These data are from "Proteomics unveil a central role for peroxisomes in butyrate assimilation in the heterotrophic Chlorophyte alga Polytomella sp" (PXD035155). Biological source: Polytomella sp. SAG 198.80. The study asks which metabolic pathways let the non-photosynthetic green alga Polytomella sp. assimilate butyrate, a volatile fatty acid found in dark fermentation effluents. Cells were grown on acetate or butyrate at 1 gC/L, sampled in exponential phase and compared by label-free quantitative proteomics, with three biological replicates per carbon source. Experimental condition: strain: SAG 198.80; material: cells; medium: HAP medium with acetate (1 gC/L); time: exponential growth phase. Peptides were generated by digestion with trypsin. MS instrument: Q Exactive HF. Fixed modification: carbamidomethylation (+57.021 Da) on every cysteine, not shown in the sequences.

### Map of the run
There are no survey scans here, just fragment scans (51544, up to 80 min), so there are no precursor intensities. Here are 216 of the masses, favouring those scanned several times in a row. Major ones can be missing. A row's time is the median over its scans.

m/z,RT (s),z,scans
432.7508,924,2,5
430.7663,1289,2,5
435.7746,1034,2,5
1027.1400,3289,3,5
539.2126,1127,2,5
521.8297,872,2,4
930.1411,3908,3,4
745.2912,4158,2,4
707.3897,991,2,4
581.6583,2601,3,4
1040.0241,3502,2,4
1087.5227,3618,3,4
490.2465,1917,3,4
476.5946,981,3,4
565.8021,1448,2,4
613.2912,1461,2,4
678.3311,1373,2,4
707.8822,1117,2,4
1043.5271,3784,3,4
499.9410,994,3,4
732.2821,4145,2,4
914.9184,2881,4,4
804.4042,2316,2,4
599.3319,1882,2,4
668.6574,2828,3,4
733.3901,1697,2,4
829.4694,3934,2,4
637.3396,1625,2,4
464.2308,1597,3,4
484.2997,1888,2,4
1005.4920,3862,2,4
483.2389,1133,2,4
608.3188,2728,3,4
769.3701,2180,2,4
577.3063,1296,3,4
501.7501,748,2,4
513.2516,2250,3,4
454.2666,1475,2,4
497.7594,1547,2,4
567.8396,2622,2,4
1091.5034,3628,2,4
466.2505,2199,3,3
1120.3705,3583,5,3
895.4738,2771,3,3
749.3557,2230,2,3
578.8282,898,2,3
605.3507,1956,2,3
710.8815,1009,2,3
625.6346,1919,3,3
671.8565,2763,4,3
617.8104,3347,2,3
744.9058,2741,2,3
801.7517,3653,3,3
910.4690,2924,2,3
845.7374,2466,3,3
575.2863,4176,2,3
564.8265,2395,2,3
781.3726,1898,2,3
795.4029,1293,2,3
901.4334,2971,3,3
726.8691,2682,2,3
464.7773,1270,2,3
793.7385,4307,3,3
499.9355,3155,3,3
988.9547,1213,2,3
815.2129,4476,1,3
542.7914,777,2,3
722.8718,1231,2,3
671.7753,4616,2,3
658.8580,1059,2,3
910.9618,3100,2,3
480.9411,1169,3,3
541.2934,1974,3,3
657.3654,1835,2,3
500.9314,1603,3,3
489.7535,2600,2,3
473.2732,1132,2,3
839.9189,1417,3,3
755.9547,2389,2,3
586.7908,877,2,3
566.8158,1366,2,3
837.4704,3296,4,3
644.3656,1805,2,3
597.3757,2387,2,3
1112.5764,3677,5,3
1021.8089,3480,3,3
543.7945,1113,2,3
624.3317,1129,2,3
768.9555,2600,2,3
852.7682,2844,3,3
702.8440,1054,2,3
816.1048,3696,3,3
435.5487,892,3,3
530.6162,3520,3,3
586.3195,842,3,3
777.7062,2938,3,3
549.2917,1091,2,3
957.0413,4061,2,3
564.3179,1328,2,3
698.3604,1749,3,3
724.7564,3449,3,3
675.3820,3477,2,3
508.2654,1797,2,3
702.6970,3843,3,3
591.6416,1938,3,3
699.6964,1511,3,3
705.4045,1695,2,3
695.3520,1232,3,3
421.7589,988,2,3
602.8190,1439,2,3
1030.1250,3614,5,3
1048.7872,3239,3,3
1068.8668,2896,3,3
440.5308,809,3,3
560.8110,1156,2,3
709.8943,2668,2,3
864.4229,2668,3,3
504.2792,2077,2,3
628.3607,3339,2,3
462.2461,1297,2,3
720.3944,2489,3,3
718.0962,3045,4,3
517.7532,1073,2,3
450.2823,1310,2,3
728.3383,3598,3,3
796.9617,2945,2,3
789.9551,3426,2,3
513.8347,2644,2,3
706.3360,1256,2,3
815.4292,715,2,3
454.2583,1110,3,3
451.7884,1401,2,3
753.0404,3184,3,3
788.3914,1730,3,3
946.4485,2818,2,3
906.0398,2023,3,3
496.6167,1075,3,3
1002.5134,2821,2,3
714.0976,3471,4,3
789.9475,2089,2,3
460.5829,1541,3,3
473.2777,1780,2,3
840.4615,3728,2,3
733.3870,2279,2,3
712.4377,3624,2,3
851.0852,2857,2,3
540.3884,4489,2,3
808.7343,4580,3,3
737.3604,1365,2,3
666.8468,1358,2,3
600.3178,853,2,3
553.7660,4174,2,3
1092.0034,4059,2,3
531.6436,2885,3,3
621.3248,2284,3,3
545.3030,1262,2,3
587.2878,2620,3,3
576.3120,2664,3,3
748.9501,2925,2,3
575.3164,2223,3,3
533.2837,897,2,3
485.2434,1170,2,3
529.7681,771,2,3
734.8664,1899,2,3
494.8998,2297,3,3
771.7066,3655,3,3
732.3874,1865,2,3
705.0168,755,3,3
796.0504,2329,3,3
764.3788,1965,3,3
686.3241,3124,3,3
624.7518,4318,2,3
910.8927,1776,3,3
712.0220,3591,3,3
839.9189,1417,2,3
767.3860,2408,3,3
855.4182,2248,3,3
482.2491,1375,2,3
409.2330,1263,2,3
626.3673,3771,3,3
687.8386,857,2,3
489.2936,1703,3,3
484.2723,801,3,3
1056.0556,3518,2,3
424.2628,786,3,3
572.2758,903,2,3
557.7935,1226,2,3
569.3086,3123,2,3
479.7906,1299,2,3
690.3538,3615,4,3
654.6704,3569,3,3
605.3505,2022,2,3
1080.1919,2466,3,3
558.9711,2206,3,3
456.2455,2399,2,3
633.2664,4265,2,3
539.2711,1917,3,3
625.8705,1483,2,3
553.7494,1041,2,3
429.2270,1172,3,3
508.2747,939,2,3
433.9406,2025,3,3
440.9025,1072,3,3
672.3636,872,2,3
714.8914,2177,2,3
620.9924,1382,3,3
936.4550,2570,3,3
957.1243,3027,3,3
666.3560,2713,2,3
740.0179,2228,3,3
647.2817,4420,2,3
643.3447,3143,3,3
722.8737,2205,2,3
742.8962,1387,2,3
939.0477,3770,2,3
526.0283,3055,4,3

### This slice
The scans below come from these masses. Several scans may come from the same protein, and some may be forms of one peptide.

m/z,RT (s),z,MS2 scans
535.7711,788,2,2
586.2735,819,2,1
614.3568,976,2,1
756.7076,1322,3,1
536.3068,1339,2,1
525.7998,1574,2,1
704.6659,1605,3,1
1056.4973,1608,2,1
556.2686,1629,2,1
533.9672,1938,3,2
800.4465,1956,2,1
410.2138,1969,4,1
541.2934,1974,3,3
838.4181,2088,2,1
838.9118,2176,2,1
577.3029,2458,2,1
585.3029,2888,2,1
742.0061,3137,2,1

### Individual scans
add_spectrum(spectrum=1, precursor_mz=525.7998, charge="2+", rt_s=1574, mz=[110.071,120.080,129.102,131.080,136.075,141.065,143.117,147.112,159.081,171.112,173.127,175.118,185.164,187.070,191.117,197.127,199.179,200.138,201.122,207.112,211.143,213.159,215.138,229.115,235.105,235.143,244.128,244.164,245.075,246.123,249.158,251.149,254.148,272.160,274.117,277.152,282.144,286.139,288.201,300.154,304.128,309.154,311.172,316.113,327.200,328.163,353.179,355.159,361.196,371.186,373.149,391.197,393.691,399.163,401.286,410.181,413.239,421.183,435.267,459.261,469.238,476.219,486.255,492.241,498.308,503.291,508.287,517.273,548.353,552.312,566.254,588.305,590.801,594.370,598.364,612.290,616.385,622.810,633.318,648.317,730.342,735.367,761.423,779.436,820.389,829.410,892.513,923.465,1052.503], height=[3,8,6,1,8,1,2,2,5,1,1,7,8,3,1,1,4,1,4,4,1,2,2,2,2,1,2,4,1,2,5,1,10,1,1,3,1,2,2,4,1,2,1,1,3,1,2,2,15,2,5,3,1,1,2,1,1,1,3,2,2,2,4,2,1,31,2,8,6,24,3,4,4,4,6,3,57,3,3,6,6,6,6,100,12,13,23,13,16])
Fragment matches:
175.118 → y1
288.201 → y2
503.291 → y4
779.436 → y6
892.513 → y7
272.160 → b3
598.364 → y5-H2O
761.423 → y6-H2O
141.065 → b2-H2O
254.148 → b3-H2O
131.080 → a2
244.164 → a3
197.127 → internal-TL-H2O
215.138 → internal-TL
249.158 → internal-LY-CO
277.152 → internal-LY
492.241 → internal-YLTN
136.075 → immonium Y
Candidates:
* GTLYLTNIR [very strong, 99%]

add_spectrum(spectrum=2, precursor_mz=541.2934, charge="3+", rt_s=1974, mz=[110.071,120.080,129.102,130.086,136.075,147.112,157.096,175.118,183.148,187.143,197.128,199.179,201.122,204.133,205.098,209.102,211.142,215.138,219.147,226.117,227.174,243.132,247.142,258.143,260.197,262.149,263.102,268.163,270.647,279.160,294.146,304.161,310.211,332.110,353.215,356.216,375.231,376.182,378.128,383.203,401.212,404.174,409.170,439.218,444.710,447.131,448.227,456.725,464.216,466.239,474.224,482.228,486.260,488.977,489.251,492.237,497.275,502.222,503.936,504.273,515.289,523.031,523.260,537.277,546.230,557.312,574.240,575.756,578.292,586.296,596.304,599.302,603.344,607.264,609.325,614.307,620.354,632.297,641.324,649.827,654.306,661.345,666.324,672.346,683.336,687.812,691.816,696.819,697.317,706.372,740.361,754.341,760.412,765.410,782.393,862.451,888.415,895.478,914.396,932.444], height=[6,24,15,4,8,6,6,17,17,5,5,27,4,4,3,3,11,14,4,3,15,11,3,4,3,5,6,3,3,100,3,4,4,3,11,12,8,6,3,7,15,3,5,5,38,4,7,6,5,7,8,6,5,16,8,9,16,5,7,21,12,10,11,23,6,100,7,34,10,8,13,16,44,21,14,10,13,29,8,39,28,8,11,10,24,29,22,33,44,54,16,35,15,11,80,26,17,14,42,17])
Fragment matches: none
Candidates: no confident match

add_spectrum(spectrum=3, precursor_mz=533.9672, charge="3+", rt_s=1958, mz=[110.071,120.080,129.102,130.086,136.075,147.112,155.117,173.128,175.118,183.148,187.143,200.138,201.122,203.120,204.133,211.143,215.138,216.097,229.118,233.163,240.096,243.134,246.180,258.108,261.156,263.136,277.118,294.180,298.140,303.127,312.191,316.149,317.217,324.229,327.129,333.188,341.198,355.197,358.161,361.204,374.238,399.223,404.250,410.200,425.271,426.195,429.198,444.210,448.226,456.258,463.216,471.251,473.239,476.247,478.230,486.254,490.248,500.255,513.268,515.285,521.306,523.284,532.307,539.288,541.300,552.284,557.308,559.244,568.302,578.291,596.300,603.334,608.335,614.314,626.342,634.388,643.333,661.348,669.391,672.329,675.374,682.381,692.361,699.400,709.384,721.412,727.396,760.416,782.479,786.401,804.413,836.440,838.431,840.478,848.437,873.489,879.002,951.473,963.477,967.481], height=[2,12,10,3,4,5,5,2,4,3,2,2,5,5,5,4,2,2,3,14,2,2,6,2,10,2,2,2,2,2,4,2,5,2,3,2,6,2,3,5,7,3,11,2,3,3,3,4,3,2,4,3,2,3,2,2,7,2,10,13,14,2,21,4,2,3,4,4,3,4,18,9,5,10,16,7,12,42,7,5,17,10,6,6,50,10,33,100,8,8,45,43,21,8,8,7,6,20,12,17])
Fragment matches:
147.112 → y1
204.133 → y2
317.217 → y3
404.250 → y4
532.307 → y5
661.348 → y6
760.416 → y7
211.143 → b2
324.229 → b3
425.271 → b4
626.342 → b6
727.396 → b7
840.478 → b8
129.102 → y1-H2O
130.086 → y1-NH3
515.285 → y5-NH3
643.333 → y6-H2O
608.335 → b6-H2O
709.384 → b7-H2O
183.148 → a2
699.400 → a7
173.128 → internal-SL-CO
187.143 → internal-LT-CO
201.122 → internal-SL
215.138 → internal-LT
216.097 → internal-NT
229.118 → internal-VE
240.096 → internal-EQ-H2O
258.108 → internal-EQ
294.180 → internal-PLT-H2O
303.127 → internal-TSN
312.191 → internal-PLT
399.223 → internal-PLTS
444.210 → internal-VEQS
614.314 → internal-PLTSNT
Candidates:
* IPLTSNTIVEQSLGK [very strong, 99%]

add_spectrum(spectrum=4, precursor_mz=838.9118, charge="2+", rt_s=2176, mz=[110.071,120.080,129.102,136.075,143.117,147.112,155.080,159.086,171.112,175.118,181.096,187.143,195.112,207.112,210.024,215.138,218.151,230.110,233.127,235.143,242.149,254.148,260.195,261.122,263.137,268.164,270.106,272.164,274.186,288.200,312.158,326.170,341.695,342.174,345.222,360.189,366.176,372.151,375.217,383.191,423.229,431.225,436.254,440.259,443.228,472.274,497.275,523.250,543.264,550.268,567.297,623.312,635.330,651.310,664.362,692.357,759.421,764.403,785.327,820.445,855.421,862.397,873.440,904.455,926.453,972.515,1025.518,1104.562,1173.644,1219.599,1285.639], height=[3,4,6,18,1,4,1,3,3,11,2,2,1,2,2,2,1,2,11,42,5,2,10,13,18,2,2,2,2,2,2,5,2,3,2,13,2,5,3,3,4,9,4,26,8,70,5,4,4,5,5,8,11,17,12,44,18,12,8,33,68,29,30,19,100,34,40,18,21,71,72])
Fragment matches:
147.112 → y1
260.195 → y2
375.217 → y3
472.274 → y4
635.330 → y5
692.357 → y6
855.421 → y7
926.453 → y8
1025.518 → y9
1285.639 → y11
263.137 → b2
129.102 → y1-H2O
235.143 → a2
143.117 → internal-VA-CO
171.112 → internal-VA
233.127 → internal-PY-CO
261.122 → internal-PY
326.170 → internal-VEP
360.189 → internal-PYV
431.225 → internal-PYVA
651.310 → internal-PYVAYG
136.075 → immonium Y
Candidates:
* YVEPYVAYGYPN[Deamidated]LK [very strong, 98%]

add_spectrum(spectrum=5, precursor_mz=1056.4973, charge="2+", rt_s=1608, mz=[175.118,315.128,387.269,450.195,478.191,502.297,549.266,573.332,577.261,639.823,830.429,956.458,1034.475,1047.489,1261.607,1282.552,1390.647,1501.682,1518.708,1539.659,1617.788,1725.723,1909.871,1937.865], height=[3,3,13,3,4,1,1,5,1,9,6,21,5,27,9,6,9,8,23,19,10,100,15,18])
Fragment matches:
175.118 → y1
387.269 → y3
502.297 → y4
573.332 → y5
830.429 → y7
639.823 → y10 2+
956.458 → y15 2+
315.128 → b3
478.191 → b4
577.261 → b5
1282.552 → b10
1539.659 → b12
1725.723 → b14
1937.865 → b16
1261.607 → y10-NH3
1390.647 → y11-NH3
1518.708 → y12-NH3
1617.788 → y13-NH3
450.195 → a4
549.266 → a5
1909.871 → a16
1047.489 → prec-H2O 2+
Candidates:
* AENYVQEYREQEADLVR [very strong, 99%]

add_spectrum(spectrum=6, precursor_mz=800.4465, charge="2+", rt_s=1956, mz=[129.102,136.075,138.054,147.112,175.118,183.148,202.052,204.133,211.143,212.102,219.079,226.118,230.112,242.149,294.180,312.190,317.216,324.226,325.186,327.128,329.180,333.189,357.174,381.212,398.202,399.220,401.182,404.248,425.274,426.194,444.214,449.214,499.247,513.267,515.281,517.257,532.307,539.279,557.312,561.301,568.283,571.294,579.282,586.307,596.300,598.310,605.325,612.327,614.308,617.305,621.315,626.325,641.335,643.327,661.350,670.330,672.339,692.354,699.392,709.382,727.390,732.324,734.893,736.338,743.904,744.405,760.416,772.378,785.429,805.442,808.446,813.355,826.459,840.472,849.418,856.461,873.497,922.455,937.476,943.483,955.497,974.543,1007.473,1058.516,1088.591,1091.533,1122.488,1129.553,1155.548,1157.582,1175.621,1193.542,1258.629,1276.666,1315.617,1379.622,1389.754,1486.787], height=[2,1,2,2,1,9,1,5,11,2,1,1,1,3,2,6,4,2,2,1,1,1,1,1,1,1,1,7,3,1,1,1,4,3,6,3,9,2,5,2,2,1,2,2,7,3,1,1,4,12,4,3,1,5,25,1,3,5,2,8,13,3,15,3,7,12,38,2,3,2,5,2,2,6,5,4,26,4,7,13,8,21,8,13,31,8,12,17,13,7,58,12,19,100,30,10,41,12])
Same neutral mass as scan 3, in a different charge state and at about the same time. The peaks in common include that scan's b8, y1, y2, y3, y4, y5, y6 and y7.
Fragment matches:
147.112 → y1
204.133 → y2
317.216 → y3
404.248 → y4
532.307 → y5
661.350 → y6
760.416 → y7
873.497 → y8
974.543 → y9
1088.591 → y10
1175.621 → y11
1276.666 → y12
1389.754 → y13
743.904 → y14 2+
211.143 → b2
324.226 → b3
425.274 → b4
727.390 → b7
840.472 → b8
129.102 → y1-H2O
515.281 → y5-NH3
734.893 → y14-H2O 2+
709.382 → b7-H2O
183.148 → a2
294.180 → internal-PLT-H2O
312.190 → internal-PLT
329.180 → internal-NTI
357.174 → internal-VEQ
399.220 → internal-PLTS
513.267 → internal-PLTSN
614.308 → internal-PLTSNT
744.405 → y14 2+ iso1
Candidates:
* IPLTSNTIVEQSLGK [very strong, 99%]

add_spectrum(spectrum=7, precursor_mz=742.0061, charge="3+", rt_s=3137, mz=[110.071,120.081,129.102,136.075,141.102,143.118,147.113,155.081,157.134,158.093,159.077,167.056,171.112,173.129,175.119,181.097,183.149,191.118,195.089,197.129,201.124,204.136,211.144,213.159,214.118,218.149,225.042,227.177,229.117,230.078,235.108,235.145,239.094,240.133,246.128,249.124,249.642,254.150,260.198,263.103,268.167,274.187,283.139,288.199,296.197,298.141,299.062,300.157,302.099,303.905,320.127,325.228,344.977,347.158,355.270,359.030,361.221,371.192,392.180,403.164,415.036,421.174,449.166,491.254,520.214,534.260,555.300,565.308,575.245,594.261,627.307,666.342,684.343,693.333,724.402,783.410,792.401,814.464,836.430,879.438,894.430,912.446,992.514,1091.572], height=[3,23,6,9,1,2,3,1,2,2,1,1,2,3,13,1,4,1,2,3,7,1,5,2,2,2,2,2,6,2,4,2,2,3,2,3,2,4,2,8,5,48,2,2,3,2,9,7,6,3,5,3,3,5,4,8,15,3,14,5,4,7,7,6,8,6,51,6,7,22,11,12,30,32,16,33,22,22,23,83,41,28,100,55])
Fragment matches: none
Candidates: unassigned

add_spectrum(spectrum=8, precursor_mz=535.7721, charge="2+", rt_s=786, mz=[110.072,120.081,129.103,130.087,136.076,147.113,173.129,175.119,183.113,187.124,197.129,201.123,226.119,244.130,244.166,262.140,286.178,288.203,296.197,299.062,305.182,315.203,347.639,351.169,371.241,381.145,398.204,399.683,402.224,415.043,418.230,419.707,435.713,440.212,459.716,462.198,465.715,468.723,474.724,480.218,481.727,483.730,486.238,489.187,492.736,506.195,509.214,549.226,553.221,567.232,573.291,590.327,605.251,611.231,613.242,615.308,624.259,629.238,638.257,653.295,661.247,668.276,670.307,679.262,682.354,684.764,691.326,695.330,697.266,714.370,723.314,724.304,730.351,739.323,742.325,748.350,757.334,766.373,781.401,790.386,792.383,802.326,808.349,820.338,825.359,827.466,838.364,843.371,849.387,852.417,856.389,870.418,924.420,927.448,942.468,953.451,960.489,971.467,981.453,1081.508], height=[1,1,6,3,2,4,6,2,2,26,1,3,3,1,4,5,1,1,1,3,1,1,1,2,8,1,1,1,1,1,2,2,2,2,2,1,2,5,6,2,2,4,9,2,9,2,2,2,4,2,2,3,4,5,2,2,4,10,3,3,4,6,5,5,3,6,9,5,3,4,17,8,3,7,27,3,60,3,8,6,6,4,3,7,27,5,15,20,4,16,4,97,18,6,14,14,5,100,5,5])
Fragment matches: none
Candidates: no confident match

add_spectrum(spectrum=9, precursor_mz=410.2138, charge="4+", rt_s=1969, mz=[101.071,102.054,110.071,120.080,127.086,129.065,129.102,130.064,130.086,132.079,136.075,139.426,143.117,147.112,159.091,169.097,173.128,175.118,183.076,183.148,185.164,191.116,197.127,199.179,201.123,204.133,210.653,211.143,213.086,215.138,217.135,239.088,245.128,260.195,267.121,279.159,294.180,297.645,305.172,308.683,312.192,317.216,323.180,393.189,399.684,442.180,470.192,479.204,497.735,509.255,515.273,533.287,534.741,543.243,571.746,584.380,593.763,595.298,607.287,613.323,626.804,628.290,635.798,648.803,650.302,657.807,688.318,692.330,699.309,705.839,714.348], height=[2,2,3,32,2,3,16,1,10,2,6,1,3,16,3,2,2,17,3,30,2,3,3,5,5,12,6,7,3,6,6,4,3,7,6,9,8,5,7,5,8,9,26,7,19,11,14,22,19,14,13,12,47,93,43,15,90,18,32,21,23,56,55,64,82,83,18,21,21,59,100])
Against scan 3, the neutral mass is about 37.95 Da heavier. Recurring here: that scan's b2, y1, y2 and y3.
Fragment matches:
147.112 → y1
204.133 → y2
317.216 → y3
399.684 → y7 2+
607.287 → y11 2+
657.807 → y12 2+
714.348 → y13 2+
211.143 → b2
129.102 → y1-H2O
130.086 → y1-NH3
648.803 → y12-H2O 2+
705.839 → y13-NH3 2+
183.148 → a2
294.180 → internal-PLT-H2O
312.192 → internal-PLT
101.071 → immonium Q
Candidates:
* IPLTSNTIVEQSLGK plus a calcium ion in place of two protons (+37.947 Da), site not determined [strong, 90%]

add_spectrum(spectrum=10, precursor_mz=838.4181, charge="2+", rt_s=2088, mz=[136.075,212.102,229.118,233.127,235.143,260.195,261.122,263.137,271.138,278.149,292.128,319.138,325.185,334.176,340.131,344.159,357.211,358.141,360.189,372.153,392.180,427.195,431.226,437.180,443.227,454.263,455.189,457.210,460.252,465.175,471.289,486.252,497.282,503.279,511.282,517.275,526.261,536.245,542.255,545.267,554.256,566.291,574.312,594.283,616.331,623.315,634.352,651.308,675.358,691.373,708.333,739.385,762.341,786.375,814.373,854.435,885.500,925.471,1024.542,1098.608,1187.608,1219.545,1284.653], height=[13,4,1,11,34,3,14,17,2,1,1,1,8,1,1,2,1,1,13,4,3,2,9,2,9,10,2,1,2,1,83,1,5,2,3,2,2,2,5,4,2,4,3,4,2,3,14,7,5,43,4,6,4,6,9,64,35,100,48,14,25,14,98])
Against scan 4, the neutral mass is about 0.99 Da lighter. Recurring here: scan 4's b2 and y2. Shifted by that mass: scan 4's y4 to 471.289, y5 to 634.352, y6 to 691.373, y7 to 854.435, y8 to 925.471.
Fragment matches:
260.195 → y2
471.289 → y4
634.352 → y5
691.373 → y6
854.435 → y7
925.471 → y8
1024.542 → y9
1187.608 → y10
1284.653 → y11
263.137 → b2
392.180 → b3
357.211 → y3-NH3
454.263 → y4-NH3
235.143 → a2
212.102 → internal-PN
229.118 → internal-VE
233.127 → internal-PY-CO
261.122 → internal-PY
292.128 → internal-AYG
325.185 → internal-PNL
334.176 → internal-YVA
360.189 → internal-PYV
431.226 → internal-PYVA
455.189 → internal-AYGY
651.308 → internal-PYVAYG
136.075 → immonium Y
Candidates:
* YVEPYVAYGYPNLK [very strong, 99%]

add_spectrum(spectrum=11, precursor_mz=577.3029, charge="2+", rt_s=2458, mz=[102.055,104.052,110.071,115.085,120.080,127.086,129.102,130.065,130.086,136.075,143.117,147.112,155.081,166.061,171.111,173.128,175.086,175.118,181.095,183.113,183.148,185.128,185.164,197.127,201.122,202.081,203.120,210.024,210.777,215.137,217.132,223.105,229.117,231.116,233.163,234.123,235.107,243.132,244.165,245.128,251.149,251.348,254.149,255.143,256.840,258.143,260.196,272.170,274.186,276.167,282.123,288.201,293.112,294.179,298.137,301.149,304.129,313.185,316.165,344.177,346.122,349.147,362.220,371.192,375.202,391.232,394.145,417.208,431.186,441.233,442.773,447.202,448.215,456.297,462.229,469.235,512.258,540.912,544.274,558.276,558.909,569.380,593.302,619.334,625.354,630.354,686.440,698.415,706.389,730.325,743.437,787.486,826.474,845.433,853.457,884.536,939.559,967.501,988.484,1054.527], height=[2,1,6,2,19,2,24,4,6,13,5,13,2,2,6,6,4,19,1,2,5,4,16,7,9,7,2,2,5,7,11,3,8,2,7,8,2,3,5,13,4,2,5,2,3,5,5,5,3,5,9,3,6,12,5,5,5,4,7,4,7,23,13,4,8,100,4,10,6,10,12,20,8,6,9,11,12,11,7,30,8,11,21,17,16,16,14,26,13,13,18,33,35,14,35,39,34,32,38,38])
Fragment matches:
147.112 → y1
294.179 → y2
391.232 → y3
593.302 → y4
706.389 → y5
853.457 → y6
967.501 → y7
1054.527 → y8
301.149 → b3
448.215 → b4
129.102 → y1-H2O
130.086 → y1-NH3
276.167 → y2-H2O
431.186 → b4-NH3
544.274 → b5-NH3
349.147 → internal-SNF
375.202 → internal-NFL
447.202 → internal-W[Oxidation]PF
462.229 → internal-SNFL
120.080 → immonium F
Candidates:
* VSNFLW[Oxidation]PFK [strong, 90%]

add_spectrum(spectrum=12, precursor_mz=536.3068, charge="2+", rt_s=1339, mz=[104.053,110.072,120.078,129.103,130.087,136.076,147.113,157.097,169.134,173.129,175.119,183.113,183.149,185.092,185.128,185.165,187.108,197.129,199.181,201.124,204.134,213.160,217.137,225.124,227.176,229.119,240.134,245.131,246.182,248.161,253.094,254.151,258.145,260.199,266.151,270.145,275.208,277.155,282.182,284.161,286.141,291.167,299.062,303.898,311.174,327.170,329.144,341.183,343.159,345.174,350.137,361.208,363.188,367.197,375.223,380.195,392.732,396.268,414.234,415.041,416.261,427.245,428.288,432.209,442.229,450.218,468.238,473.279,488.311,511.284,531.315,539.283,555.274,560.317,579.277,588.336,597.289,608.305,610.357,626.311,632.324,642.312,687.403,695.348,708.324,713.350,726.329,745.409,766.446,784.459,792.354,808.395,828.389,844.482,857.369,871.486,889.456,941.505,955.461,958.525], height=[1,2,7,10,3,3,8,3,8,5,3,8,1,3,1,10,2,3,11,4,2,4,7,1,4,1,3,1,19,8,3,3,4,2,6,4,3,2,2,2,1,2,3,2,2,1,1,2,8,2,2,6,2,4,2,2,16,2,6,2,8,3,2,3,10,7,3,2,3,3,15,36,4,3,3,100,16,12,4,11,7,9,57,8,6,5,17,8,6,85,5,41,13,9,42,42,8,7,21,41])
Fragment matches:
147.113 → y1
246.182 → y2
361.208 → y3
531.315 → y5
588.336 → y6
687.403 → y7
784.459 → y8
392.732 → y8 2+
871.486 → y9
958.525 → y10
201.124 → b2
129.103 → y1-H2O
130.087 → y1-NH3
766.446 → y8-H2O
427.245 → y9-H2O 2+
941.505 → y10-NH3
183.113 → b2-H2O
270.145 → b3-H2O
367.197 → b4-H2O
173.129 → a2
157.097 → internal-VG
169.134 → internal-PV-CO
185.092 → internal-SP
197.129 → internal-PV
229.119 → internal-LD
254.151 → internal-PVG
266.151 → internal-SPV-H2O
284.161 → internal-SPV
286.141 → internal-GLD
311.174 → internal-PVGG
341.183 → internal-SPVG
343.159 → internal-GGLD
539.283 → internal-PVGGLD
Candidates:
* LSSPVGGLDVK [very strong, 99%]

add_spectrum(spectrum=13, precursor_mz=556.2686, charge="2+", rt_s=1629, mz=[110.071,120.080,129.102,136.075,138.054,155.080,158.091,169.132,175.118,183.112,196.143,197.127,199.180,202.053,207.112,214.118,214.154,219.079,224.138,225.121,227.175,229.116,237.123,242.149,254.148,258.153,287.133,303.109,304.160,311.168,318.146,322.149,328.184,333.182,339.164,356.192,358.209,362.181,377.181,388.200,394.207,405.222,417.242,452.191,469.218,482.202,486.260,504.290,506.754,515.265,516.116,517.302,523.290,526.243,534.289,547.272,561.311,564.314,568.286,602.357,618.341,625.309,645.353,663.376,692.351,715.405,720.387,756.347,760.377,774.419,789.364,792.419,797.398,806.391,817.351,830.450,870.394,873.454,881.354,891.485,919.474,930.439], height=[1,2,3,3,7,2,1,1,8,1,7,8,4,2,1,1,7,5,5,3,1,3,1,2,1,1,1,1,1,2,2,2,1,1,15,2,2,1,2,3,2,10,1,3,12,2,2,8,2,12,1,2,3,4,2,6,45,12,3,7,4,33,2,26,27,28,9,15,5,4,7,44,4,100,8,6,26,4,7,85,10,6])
Fragment matches:
175.118 → y1
322.149 → y2
469.218 → y3
568.286 → y4
625.309 → y5
756.347 → y6
870.394 → y7
242.149 → b2
356.192 → b3
158.091 → y1-NH3
258.153 → y2-CH4SO
405.222 → y3-CH4SO
452.191 → y3-NH3
504.290 → y4-CH4SO
561.311 → y5-CH4SO
692.351 → y6-CH4SO
806.391 → y7-CH4SO
919.474 → y8-CH4SO
224.138 → b2-H2O
225.121 → b2-NH3
339.164 → b3-NH3
526.243 → b5-H2O
214.154 → a2
547.272 → prec-H2O 2+
303.109 → internal-NMG
120.080 → immonium F
Candidates:
* QLNMGVFM[Oxidation]R [very strong, 99%]

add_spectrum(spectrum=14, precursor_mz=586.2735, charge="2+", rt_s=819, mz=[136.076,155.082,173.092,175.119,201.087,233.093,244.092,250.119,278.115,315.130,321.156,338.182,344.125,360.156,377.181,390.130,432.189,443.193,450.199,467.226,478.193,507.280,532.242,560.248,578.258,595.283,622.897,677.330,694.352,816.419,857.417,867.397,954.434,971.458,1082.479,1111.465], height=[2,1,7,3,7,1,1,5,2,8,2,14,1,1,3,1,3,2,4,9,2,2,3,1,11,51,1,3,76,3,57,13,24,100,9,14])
Against scan 5, the neutral mass is about 940.45 Da lighter. Recurring here: that scan's b3, b4 and y1.
Fragment matches:
175.119 → y1
338.182 → y2
467.226 → y3
595.283 → y4
694.352 → y5
857.417 → y6
971.458 → y7
201.087 → b2
315.130 → b3
478.193 → b4
321.156 → y2-NH3
450.199 → y3-NH3
578.258 → y4-NH3
677.330 → y5-NH3
954.434 → y7-NH3
173.092 → a2
244.092 → internal-EN
250.119 → internal-NY-CO
278.115 → internal-NY
377.181 → internal-NYV
136.076 → immonium Y
Candidates:
* AENYVQEYR [very strong, 99%]

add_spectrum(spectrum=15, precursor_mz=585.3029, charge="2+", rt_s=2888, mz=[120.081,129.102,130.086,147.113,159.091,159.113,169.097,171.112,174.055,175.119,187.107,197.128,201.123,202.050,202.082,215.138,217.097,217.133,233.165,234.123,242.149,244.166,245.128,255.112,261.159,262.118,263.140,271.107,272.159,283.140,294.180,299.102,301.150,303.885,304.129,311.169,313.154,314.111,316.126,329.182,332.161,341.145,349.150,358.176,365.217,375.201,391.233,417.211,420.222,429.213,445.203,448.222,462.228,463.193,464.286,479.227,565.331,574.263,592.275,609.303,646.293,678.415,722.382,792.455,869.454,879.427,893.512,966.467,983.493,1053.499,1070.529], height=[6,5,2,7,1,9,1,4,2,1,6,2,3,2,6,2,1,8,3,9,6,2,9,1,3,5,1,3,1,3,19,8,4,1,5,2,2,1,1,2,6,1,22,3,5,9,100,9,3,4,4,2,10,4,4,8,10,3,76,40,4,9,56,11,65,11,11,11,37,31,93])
Relative to scan 11, the neutral mass is about 16.00 Da heavier. The peaks in common include scan 11's b3, b4, y1, y2 and y3. Shifted by that mass: scan 11's y4 to 609.303, y5 to 722.382, y6 to 869.454, y7 to 983.493, y8 to 1070.529.
Fragment matches:
147.113 → y1
294.180 → y2
391.233 → y3
609.303 → y4
722.382 → y5
869.454 → y6
983.493 → y7
1070.529 → y8
187.107 → b2
301.150 → b3
448.222 → b4
129.102 → y1-H2O
130.086 → y1-NH3
592.275 → y4-NH3
966.467 → y7-NH3
1053.499 → y8-NH3
169.097 → b2-H2O
283.140 → b3-H2O
159.113 → a2
420.222 → a4
202.082 → internal-SN
217.133 → internal-PF-CO
233.165 → internal-FL-CO
234.123 → internal-NF-CO
245.128 → internal-PF
261.159 → internal-FL
262.118 → internal-NF
316.126 → internal-W[Dioxidation]P
332.161 → internal-LW[Dioxidation]
349.150 → internal-SNF
375.201 → internal-NFL
429.213 → internal-LW[Dioxidation]P
479.227 → internal-FLW[Dioxidation]
120.081 → immonium F
159.091 → immonium W
Candidates:
* VSNFLW[Dioxidation]PFK [strong, 90%]

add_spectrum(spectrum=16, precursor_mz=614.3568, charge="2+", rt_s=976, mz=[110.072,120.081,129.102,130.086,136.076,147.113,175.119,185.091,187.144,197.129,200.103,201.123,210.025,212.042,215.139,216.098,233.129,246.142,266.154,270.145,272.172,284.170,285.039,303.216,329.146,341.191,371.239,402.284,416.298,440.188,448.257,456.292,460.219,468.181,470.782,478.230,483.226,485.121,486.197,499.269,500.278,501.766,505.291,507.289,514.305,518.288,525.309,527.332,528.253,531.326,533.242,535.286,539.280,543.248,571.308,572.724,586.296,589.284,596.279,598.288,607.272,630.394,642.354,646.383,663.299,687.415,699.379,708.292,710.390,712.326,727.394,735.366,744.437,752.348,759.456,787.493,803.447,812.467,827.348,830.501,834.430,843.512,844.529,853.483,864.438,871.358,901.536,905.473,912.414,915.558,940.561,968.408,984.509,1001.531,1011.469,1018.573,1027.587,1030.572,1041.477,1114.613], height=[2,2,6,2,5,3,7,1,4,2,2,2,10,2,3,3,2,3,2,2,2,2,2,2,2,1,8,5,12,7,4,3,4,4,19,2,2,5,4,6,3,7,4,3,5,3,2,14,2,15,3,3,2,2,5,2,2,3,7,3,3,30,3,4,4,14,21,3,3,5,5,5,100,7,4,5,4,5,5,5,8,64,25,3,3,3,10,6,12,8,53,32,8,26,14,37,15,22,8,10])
Compared with scan 12, the neutral mass is about 156.10 Da heavier. The peaks in common include that scan's b2. Moved by the same mass: that scan's y1 to 303.216 (y2 here), y2 to 402.284 (y3 here), y5 to 687.415 (y6 here), y6 to 744.437 (y7 here), y7 to 843.512 (y8 here).
Fragment matches:
175.119 → y1
303.216 → y2
402.284 → y3
630.394 → y5
687.415 → y6
744.437 → y7
843.512 → y8
940.561 → y9
470.782 → y9 2+
1027.587 → y10
514.305 → y10 2+
1114.613 → y11
201.123 → b2
500.278 → y4-NH3
505.291 → y10-H2O 2+
270.145 → b3-H2O
518.288 → b11-H2O 2+
539.280 → internal-PVGGLD
Candidates:
* LSSPVGGLDVKR [very strong, 99%]

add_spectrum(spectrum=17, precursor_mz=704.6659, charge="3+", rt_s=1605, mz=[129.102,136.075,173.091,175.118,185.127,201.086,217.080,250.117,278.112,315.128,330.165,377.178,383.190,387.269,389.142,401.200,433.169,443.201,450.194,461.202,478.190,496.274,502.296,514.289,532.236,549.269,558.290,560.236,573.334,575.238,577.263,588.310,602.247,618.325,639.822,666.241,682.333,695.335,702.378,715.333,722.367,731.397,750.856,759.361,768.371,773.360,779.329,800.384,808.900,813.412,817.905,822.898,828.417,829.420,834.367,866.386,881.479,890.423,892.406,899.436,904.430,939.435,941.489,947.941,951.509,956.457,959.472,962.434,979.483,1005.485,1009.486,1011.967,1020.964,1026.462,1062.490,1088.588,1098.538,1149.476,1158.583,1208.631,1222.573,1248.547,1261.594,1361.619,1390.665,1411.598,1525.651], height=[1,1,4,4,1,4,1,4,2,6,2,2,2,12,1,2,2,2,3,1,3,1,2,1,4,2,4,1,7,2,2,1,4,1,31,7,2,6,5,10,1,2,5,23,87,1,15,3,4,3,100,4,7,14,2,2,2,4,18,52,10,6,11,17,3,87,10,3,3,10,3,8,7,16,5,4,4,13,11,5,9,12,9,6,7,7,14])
Same neutral mass as scan 5, in a different charge state and at about the same time. Recurring here: scan 5's b4, b5, y1, y3, y4, y5, y10 2+ and y15 2+.
Fragment matches:
175.118 → y1
387.269 → y3
502.296 → y4
573.334 → y5
702.378 → y6
959.472 → y8
558.290 → y9 2+
639.822 → y10 2+
768.371 → y12 2+
817.905 → y13 2+
899.436 → y14 2+
956.457 → y15 2+
201.086 → b2
315.128 → b3
478.190 → b4
577.263 → b5
813.412 → y7-NH3
1098.538 → y9-NH3
695.335 → y11-H2O 2+
759.361 → y12-H2O 2+
808.900 → y13-H2O 2+
947.941 → y15-NH3 2+
1011.967 → y16-H2O 2+
560.236 → b5-NH3
173.091 → a2
450.194 → a4
250.117 → internal-NY-CO
278.112 → internal-NY
377.178 → internal-NYV
136.075 → immonium Y
Candidates:
* AENYVQEYREQEADLVR [very strong, 99%]

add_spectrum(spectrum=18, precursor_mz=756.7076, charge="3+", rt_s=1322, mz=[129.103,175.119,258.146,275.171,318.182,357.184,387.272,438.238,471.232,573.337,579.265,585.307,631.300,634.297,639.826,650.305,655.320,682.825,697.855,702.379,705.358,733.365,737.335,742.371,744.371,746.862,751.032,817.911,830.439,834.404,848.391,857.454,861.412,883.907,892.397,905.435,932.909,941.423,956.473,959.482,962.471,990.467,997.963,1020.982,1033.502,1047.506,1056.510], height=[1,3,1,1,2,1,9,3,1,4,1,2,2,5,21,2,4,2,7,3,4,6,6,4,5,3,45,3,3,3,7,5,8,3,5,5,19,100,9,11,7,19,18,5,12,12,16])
Relative to scan 5, this peptide measures about 156.12 Da heavier. Shared peaks include that scan's y1, y3, y5, y7, y10 2+ and y15 2+. Moved by the same mass: that scan's b4 to 634.297 (b5 here), b5 to 733.365 (b6 here).
Fragment matches:
175.119 → y1
387.272 → y3
573.337 → y5
702.379 → y6
830.439 → y7
959.482 → y8
639.826 → y10 2+
817.911 → y13 2+
956.473 → y15 2+
1020.982 → y16 2+
1056.510 → y17 2+
471.232 → b4
634.297 → b5
733.365 → b6
990.467 → b8
655.320 → b10 2+
848.391 → b13 2+
883.907 → b14 2+
941.423 → b15 2+
997.963 → b16 2+
1047.506 → b17 2+
932.909 → b15-NH3 2+
962.471 → a8
751.032 → prec-NH3 3+
Candidates:
* RAENYVQEYREQEADLVR [very strong, 99%]

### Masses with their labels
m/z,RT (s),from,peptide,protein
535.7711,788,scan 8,unknown,-
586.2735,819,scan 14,AENYVQEYR,60S ribosomal protein L7 (A0A7S0YHE6)
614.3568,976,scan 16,LSSPVGGLDVKR,60S ribosomal protein L7 (A0A7S0YHE6)
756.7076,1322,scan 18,RAENYVQEYREQEADLVR,60S ribosomal protein L7 (A0A7S0YHE6)
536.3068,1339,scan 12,LSSPVGGLDVK,60S ribosomal protein L7 (A0A7S0YHE6)
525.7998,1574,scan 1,GTLYLTNIR,GRAM domain-containing protein (A0A7S0YDN0)
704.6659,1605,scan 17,AENYVQEYREQEADLVR,60S ribosomal protein L7 (A0A7S0YHE6)
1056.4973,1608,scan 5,AENYVQEYREQEADLVR,60S ribosomal protein L7 (A0A7S0YHE6)
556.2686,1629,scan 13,QLNMGVFM[Oxidation]R,60S ribosomal protein L7 (A0A7S0YHE6)
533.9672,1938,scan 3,IPLTSNTIVEQSLGK,60S ribosomal protein L7 (A0A7S0YHE6)
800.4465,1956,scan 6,IPLTSNTIVEQSLGK,60S ribosomal protein L7 (A0A7S0YHE6)
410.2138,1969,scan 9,"IPLTSNTIVEQSLGK plus a calcium ion in place of two protons (+37.947 Da), site not determined",60S ribosomal protein L7 (A0A7S0YHE6)
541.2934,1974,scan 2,unknown,-
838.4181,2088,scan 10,YVEPYVAYGYPNLK,60S ribosomal protein L7 (A0A7S0YHE6)
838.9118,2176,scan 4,YVEPYVAYGYPN[Deamidated]LK,60S ribosomal protein L7 (A0A7S0YHE6)
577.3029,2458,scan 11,VSNFLW[Oxidation]PFK,60S ribosomal protein L7 (A0A7S0YHE6)
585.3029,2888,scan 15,VSNFLW[Dioxidation]PFK,60S ribosomal protein L7 (A0A7S0YHE6)
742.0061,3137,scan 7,unknown,-

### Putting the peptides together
- Scans 3, 4, 5, 6, 9, 10, 11, 12, 13, 14, 15, 16, 17 and 18: 9 peptides of 60S ribosomal protein L7 (PPAR00522_LOCUS6996, A0A7S0YHE6, Polytomella parva). These scans cover residues 44-61, 107-115, 126-139, 158-172 and 195-215 of its 239 residues.